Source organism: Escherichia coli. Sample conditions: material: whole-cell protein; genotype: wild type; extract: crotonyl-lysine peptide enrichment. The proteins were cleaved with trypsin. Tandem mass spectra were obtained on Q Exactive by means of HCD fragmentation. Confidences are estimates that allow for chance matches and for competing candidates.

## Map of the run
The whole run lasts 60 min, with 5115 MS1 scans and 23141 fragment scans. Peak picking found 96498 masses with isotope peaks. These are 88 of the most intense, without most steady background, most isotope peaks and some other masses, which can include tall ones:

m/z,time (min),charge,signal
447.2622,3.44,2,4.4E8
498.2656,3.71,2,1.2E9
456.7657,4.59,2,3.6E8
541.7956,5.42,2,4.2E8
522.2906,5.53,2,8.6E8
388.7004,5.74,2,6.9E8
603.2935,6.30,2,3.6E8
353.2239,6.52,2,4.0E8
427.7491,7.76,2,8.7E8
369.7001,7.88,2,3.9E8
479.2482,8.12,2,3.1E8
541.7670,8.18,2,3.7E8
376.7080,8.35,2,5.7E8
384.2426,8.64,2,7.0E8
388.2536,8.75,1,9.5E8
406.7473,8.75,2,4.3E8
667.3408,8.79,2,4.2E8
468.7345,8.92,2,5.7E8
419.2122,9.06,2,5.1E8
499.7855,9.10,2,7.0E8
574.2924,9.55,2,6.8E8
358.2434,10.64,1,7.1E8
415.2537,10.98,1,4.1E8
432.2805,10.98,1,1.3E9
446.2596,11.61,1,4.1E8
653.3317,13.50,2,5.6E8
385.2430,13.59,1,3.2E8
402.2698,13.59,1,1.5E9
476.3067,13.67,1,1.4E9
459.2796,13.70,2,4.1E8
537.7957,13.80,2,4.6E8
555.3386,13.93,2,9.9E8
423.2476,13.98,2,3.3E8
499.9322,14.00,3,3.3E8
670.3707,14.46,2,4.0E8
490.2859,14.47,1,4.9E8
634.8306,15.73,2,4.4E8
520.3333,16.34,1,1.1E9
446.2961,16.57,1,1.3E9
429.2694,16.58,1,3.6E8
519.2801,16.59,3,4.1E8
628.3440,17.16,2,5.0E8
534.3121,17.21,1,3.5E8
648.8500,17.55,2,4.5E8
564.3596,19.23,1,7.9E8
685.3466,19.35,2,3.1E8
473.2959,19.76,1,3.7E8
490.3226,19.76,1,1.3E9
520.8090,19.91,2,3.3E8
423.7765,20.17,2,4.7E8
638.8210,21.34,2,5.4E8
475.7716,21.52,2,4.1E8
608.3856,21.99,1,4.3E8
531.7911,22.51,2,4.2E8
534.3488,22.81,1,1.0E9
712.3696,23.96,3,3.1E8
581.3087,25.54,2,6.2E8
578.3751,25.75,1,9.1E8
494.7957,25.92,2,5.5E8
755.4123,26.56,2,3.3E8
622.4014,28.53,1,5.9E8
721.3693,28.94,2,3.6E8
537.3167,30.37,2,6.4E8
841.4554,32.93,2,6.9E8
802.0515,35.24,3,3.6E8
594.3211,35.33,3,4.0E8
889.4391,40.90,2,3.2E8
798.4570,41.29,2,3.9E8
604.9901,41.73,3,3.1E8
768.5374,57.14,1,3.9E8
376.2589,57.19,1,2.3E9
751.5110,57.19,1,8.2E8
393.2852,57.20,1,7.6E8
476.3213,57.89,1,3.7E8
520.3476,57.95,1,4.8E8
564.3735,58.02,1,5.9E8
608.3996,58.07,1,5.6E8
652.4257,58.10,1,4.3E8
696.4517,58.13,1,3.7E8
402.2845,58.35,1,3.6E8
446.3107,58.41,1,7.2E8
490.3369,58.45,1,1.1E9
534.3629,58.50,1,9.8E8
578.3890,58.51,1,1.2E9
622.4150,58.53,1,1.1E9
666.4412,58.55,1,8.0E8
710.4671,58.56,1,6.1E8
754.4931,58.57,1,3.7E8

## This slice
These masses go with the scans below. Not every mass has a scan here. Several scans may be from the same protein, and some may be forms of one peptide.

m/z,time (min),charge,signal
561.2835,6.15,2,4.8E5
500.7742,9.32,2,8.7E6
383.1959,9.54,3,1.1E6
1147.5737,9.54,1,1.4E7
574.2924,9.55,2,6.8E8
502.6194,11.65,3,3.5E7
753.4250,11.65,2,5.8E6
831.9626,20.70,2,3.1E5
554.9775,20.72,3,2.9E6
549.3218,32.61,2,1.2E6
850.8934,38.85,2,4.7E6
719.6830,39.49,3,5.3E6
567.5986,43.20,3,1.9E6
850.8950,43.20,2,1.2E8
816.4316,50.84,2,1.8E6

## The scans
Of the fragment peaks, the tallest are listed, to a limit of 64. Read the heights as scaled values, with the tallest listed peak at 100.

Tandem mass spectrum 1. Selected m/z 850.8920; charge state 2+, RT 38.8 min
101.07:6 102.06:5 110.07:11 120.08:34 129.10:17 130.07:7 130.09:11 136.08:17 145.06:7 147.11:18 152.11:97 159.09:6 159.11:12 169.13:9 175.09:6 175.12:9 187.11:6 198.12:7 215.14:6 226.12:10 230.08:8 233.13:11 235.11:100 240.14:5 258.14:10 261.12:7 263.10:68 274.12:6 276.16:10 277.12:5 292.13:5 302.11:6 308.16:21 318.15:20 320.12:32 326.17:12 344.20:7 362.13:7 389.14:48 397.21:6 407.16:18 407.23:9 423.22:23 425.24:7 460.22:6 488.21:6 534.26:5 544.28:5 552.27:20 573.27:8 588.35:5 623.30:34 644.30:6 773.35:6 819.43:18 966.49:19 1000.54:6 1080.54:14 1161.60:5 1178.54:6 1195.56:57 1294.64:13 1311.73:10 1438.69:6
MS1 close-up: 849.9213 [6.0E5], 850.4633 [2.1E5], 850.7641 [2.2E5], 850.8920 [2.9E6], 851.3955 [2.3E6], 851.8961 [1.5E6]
Peptide: DFGSVDNFK(+68.03)AEFEK (99%)
Protein: Superoxide dismutase [Mn] (sodA, P66828)
Ion assignments: a2+ at 235.11, b2+ at 263.10, y9+ at 1195.56, b4-H2O+ at 389.14, imm(F) at 120.08, y5+ at 623.30, b3+ at 320.12, y3+ at 423.22, y4+ at 552.27, y7+ at 966.49, y6+ at 819.43, y1+ at 147.11, b4+ at 407.16, y1-H2O+ at 129.10, y8+ at 1080.54, y10+ at 1294.64, int SV-CO at 159.11, y1-NH3+ at 130.09, y2+ at 276.16, y2-H2O+ at 258.14, int DN at 230.08, int DNFK(+68.03) at 573.27, int GS at 145.06, int FK(+68.03) at 344.20, b5-H2O+ at 488.21, b3-H2O+ at 302.11, y12+ at 1438.69, int SV at 187.11, y9-NH3+ at 1178.54, int K(+68.03)AE at 397.21, y4-H2O+ at 534.26, int EF at 277.12, imm(E) at 102.06, int FK(+68.03)AE at 544.28, a3+ at 292.13

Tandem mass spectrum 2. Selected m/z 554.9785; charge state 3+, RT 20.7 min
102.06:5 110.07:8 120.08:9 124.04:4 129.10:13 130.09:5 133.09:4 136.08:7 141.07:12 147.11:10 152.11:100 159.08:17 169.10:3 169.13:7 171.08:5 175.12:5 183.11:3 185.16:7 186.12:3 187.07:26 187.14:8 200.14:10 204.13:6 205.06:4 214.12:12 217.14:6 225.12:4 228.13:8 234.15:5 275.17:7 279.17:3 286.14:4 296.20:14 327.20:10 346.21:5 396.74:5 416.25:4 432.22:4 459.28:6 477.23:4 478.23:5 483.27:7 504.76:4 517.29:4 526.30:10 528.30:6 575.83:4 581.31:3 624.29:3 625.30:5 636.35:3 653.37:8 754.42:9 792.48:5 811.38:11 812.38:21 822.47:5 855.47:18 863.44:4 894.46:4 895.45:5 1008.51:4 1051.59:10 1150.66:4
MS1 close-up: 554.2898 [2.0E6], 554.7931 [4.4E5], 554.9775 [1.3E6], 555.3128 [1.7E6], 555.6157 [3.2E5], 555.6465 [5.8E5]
Peptide: GEVNLVK(+68.03)TTGLHAAGK (99%)
Protein: 1-phosphofructokinase (fruK, P0AEX1)
Ion assignments: b2+ at 187.07, y9+ at 855.47, a2+ at 159.08, y1-H2O+ at 129.10, int VNL at 327.20, y10+ at 1051.59, y10++ at 526.30, y1+ at 147.11, y8+ at 754.42, imm(H) at 110.07, y7+ at 653.37, y3+ at 275.17, y5+ at 483.27, y2+ at 204.13, y1-NH3+ at 130.09, imm(E) at 102.06, y4+ at 346.21, y10-H2O++ at 517.29, y11++ at 575.83, y11+ at 1150.66, b3+ at 286.14, y2-H2O+ at 186.12, y7-NH3+ at 636.35

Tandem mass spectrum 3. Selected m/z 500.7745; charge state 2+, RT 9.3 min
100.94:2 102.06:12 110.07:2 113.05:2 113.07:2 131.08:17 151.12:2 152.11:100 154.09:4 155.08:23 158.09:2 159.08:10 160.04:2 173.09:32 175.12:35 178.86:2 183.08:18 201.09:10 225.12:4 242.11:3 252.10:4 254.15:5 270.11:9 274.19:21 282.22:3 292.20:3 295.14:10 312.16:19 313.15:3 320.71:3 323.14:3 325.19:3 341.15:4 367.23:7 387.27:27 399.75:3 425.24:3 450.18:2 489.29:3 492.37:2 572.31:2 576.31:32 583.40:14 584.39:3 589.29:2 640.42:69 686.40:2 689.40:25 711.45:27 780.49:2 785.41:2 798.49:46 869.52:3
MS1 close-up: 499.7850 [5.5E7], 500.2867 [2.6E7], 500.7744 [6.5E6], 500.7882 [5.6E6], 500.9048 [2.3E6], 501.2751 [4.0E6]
Peptide: DK(+68.03)ISAAATR (50%); or something else (50%)
Protein: Pyridoxal phosphate homeostasis protein (yggS, P67082), if the peptide is right
Ion assignments: y1+ at 175.12, y6+ at 576.31, y7+ at 689.40, b2+ at 312.16, b3+ at 425.24, y5+ at 489.29, y1-NH3+ at 158.09

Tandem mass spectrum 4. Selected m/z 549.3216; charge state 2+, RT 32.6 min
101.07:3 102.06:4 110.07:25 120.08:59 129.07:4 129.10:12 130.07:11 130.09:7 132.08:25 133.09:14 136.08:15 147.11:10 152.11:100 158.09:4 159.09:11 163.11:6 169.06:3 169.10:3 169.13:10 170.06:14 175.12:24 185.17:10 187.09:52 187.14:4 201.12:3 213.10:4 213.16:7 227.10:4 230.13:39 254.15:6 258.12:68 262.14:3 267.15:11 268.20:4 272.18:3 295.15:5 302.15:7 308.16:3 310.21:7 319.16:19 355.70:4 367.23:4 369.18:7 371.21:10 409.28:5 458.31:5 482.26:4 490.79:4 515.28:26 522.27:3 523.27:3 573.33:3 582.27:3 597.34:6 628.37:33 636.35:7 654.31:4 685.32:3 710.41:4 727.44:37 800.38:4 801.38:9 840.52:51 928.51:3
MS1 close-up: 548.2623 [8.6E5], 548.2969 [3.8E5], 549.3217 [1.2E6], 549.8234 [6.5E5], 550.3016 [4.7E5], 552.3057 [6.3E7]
Peptide: AWLVLK(+68.03)GDK (90%)
Protein: Superoxide dismutase [Mn] (sodA, P66828)
Ion assignments: b2+ at 258.12, y7+ at 840.52, a2+ at 230.13, y6+ at 727.44, y5+ at 628.37, y4+ at 515.28, y3+ at 319.16, y1-H2O+ at 129.10, imm(W) at 159.09, y1+ at 147.11, b3+ at 371.21, y1-NH3+ at 130.09, int K(+68.03)GD at 369.18, int VLK(+68.03) at 409.28, y6-NH3+ at 710.41, int LK(+68.03)GD at 482.26, int LK(+68.03)G at 367.23, y2+ at 262.14

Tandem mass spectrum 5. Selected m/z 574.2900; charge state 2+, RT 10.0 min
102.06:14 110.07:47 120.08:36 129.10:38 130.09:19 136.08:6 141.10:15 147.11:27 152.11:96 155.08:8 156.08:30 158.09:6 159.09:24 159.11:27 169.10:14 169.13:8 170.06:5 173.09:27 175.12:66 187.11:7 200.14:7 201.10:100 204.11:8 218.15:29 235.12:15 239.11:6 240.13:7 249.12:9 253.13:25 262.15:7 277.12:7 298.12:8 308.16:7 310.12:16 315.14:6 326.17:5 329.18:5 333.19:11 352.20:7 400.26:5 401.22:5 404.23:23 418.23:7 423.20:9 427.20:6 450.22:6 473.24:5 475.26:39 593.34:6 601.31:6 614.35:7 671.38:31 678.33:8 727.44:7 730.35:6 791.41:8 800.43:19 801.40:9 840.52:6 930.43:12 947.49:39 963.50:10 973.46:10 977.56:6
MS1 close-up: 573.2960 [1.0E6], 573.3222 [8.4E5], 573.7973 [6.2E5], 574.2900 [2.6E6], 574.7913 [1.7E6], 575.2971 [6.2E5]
Peptide: AEFEK(+68.03)AAASR (99%)
Protein: Superoxide dismutase [Mn] (sodA, P66828)
Ion assignments: y1+ at 175.12, y8+ at 947.49, y5+ at 475.26, imm(F) at 120.08, y6+ at 671.38, a2+ at 173.09, y4+ at 404.23, y7+ at 800.43, imm(E) at 102.06, y3+ at 333.19, b9+ at 973.46, y2+ at 262.15, y1-NH3+ at 158.09, int FEK(+68.03) at 473.24

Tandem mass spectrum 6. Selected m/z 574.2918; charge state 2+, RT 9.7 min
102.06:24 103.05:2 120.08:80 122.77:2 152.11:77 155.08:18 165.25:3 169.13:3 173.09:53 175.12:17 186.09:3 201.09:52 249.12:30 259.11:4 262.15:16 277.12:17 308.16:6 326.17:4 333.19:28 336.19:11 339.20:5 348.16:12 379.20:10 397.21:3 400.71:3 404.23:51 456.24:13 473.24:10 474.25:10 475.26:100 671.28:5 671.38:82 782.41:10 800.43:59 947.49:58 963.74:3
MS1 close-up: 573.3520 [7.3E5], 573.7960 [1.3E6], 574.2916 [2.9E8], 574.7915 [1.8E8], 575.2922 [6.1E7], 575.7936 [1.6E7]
Same precursor as scan 5 and at about the same time. The peaks in common include that scan's y1+, y2+, y3+, y4+, y5+, y6+, y7+ and y8+.
Peptide: AEFEK(+68.03)AAASR (99%)
Protein: Superoxide dismutase [Mn] (sodA, P66828)
Ion assignments: y5+ at 475.26, y6+ at 671.38, imm(F) at 120.08, y7+ at 800.43, y8+ at 947.49, a2+ at 173.09, b2+ at 201.09, y4+ at 404.23, int EF-CO at 249.12, y3+ at 333.19, imm(E) at 102.06, int EF at 277.12, y1+ at 175.12, y2+ at 262.15, b3+ at 348.16, y6++ at 336.19, y7-H2O+ at 782.41, y8++ at 474.25, int FEK(+68.03) at 473.24, int EK(+68.03)A-H2O at 379.20, int EK(+68.03)-H2O at 308.16, int K(+68.03)AA at 339.20, int EK(+68.03) at 326.17, int EF-H2O at 259.11, y7++ at 400.71, int EK(+68.03)A at 397.21

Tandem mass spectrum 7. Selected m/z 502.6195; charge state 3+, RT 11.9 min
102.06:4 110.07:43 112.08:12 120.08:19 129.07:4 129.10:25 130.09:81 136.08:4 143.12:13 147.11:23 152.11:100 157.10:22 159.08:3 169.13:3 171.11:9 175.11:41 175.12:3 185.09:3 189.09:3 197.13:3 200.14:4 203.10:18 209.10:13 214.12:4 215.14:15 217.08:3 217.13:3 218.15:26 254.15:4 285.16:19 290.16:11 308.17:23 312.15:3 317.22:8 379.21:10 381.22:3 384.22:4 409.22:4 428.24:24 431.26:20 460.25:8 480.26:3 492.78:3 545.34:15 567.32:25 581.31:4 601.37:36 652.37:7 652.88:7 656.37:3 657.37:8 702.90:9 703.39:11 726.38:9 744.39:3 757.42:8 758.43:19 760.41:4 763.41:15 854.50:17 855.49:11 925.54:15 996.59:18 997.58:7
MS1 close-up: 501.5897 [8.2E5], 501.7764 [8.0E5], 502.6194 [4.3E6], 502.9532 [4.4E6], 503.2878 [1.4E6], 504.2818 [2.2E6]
Peptide: TTGLHAAGK(+68.03)GINVAK (99%)
Protein: 1-phosphofructokinase (fruK, P0AEX1)
Ion assignments: y1-NH3+ at 130.09, imm(H) at 110.07, a2+ at 175.11, y6+ at 601.37, y2+ at 218.15, y11++ at 567.32, y1-H2O+ at 129.10, y1+ at 147.11, int GLH at 308.17, y4+ at 431.26, int GIN at 285.16, y10+ at 996.59, b2+ at 203.10, y8+ at 854.50, y9+ at 925.54, int HA at 209.10, int GL-CO at 143.12, int GLHA at 379.21, int GL at 171.11, y14++ at 702.90, y3+ at 317.22, int TGLH at 409.22, int GINV at 384.22, int AG at 129.07, int NV at 214.12, y2-H2O+ at 200.14, b6+ at 581.31, int GK(+68.03) at 254.15, int TG at 159.08, b2-H2O+ at 185.09

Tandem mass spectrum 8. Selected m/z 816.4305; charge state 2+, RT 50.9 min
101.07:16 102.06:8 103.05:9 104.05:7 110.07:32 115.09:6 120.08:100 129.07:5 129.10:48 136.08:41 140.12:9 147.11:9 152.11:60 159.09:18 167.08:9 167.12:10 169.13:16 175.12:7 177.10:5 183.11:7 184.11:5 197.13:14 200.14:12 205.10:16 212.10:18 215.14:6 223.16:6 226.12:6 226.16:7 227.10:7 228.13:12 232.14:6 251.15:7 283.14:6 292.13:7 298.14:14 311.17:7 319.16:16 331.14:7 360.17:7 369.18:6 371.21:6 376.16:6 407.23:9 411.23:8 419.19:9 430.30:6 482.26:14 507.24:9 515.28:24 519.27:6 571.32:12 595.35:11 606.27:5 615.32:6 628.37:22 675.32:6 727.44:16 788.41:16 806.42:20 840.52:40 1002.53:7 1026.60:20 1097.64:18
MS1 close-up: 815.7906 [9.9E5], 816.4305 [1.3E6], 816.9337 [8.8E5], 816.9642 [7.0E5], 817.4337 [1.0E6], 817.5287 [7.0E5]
Compared with scan 4, the neutral mass is about 534.22 Da heavier. Recurring here: that scan's y1+, y3+, y4+, y5+, y6+ and y7+.
Peptide: FGSGWAWLVLK(+68.03)GDK (99%)
Protein: Superoxide dismutase [Mn] (sodA, P66828)
Ion assignments: imm(F) at 120.08, y1-H2O+ at 129.10, y7+ at 840.52, y4+ at 515.28, y5+ at 628.37, y8+ at 1026.60, imm(W) at 159.09, y9+ at 1097.64, y6+ at 727.44, y3+ at 319.16, b2+ at 205.10, int LK(+68.03)GD at 482.26, y1+ at 147.11, b4-H2O+ at 331.14, b3+ at 292.13, int AWL at 371.21, int K(+68.03)GD at 369.18, b6+ at 606.27, a2+ at 177.10

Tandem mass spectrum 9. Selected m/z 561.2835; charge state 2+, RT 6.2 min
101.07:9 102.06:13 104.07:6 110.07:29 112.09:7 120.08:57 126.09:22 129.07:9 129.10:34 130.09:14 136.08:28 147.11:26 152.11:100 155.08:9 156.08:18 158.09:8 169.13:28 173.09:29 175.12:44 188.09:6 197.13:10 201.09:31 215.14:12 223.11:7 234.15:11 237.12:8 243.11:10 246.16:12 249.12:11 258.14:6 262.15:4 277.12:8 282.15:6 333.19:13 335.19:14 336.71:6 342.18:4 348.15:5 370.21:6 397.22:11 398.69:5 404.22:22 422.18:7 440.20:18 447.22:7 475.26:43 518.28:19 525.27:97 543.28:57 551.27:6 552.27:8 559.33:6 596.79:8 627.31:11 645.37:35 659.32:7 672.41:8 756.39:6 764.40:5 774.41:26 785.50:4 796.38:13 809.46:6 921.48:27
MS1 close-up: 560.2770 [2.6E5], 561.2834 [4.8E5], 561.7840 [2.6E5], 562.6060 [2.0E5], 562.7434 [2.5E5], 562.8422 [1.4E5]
Against scan 5, this peptide measures about 26.01 Da lighter. The peaks in common include scan 5's y1+, y2+, y3+, y4+ and y5+. Shifted by that mass: scan 5's y6+ to 645.37, y7+ to 774.41, y8+ to 921.48.
Peptide: AEFEK(+42.01)AAASR (90%)
Protein: Superoxide dismutase [Mn] (sodA, P66828)
Ion assignments: imm(F) at 120.08, y1+ at 175.12, y5+ at 475.26, y6+ at 645.37, b2+ at 201.09, a2+ at 173.09, y8+ at 921.48, y7+ at 774.41, y4+ at 404.22, imm(K(ac)-NH3) at 126.09, y3+ at 333.19, imm(E) at 102.06, p-H2O++ at 552.27, y1-NH3+ at 158.09, int FEK(+42.01) at 447.22, imm(R-NH3) at 112.09, y7-H2O+ at 756.39, b3+ at 348.15, y2+ at 262.15

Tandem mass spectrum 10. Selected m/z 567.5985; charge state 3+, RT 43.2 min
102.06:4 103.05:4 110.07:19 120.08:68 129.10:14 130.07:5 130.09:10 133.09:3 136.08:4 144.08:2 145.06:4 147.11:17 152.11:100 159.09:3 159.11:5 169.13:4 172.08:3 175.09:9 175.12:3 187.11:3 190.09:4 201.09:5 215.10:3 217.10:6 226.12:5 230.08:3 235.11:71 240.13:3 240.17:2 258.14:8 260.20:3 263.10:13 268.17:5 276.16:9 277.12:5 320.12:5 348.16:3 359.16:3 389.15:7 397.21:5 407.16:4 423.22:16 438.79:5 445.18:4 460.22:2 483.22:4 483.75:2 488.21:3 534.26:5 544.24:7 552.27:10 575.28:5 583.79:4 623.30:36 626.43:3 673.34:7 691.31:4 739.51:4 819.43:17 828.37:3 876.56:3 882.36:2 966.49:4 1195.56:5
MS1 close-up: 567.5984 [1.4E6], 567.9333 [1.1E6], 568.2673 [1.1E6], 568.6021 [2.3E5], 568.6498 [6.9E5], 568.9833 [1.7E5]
Same neutral mass as scan 1, at another charge, but 4 min later. Recurring here: scan 1's y1+, y2+, y3+, y4+, y5+, y6+, y7+ and y9+.
Peptide: DFGSVDNFK(+68.03)AEFEK (99%)
Protein: Superoxide dismutase [Mn] (sodA, P66828)
Ion assignments: a2+ at 235.11, imm(F) at 120.08, y5+ at 623.30, y6+ at 819.43, y1+ at 147.11, y3+ at 423.22, y1-H2O+ at 129.10, b2+ at 263.10, y1-NH3+ at 130.09, y4+ at 552.27, y2+ at 276.16, y2-H2O+ at 258.14, b4-H2O+ at 389.15, int K(+68.03)AE at 397.21, int AE at 201.09, int SV-CO at 159.11, int K(+68.03)A at 268.17, int EF at 277.12, y4-H2O+ at 534.26, b3+ at 320.12, y9+ at 1195.56, y7+ at 966.49, b4+ at 407.16, imm(E) at 102.06, int GS at 145.06, int SV at 187.11, int DN at 230.08, b5-H2O+ at 488.21, int GSVD at 359.16, int VD at 215.10, int AEF at 348.16, b8+ at 882.36, int K(+68.03)A-CO at 240.17, y7++ at 483.75

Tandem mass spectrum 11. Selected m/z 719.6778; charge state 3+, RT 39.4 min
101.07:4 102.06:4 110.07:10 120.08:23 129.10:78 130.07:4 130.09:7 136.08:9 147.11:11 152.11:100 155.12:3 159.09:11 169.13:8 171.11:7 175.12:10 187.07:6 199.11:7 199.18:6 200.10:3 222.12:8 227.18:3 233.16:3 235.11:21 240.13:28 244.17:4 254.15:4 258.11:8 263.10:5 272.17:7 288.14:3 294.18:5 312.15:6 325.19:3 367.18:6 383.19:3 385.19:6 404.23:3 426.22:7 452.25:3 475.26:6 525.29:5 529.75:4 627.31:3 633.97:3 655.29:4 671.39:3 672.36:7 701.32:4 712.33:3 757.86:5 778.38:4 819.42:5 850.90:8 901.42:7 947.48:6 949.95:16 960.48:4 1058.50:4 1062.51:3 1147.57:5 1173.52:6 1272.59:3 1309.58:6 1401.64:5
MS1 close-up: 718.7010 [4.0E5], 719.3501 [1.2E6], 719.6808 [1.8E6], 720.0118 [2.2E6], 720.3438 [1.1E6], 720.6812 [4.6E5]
Against scan 6, the neutral mass is about 1009.44 Da heavier. Shared peaks include scan 6's y1+, y4+, y5+, y6+ and y8+.
Peptide: DFGSVDNFKAEFEK(+68.03)AAASR (90%)
Protein: Superoxide dismutase [Mn] (sodA, P66828)
Ion assignments: imm(F) at 120.08, a2+ at 235.11, y1+ at 175.12, y8+ at 947.48, y5+ at 475.26, b2+ at 263.10, y10+ at 1147.57, imm(E) at 102.06, y6+ at 671.39, y4+ at 404.23

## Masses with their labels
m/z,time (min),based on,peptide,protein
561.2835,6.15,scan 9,AEFEK(+42.01)AAASR,sodA
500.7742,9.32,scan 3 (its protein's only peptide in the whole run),DK(+68.03)ISAAATR (only a guess),"yggS, if the peptide is right (rests on one peptide)"
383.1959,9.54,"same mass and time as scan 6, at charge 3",AEFEK(+68.03)AAASR,sodA
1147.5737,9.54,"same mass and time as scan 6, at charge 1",AEFEK(+68.03)AAASR,sodA
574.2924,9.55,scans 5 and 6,AEFEK(+68.03)AAASR,sodA
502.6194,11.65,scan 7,TTGLHAAGK(+68.03)GINVAK,fruK
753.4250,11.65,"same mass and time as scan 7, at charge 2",TTGLHAAGK(+68.03)GINVAK,fruK
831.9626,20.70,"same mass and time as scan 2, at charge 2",GEVNLVK(+68.03)TTGLHAAGK,fruK
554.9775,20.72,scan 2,GEVNLVK(+68.03)TTGLHAAGK,fruK
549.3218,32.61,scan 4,AWLVLK(+68.03)GDK,sodA
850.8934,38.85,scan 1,DFGSVDNFK(+68.03)AEFEK,sodA
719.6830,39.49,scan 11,DFGSVDNFKAEFEK(+68.03)AAASR,sodA
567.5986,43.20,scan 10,DFGSVDNFK(+68.03)AEFEK,sodA
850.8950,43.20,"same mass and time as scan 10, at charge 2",DFGSVDNFK(+68.03)AEFEK,sodA
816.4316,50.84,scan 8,FGSGWAWLVLK(+68.03)GDK,sodA

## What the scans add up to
- Scans 1, 4, 5, 6, 8, 9, 10 and 11: 5 peptides of Superoxide dismutase [Mn] (sodA, P66828). These scans cover residues 106-138 of its 206 residues.
- Scans 2 and 7: 2 peptides of 1-phosphofructokinase (fruK, P0AEX1). These scans cover residues 26-47 of its 312 residues.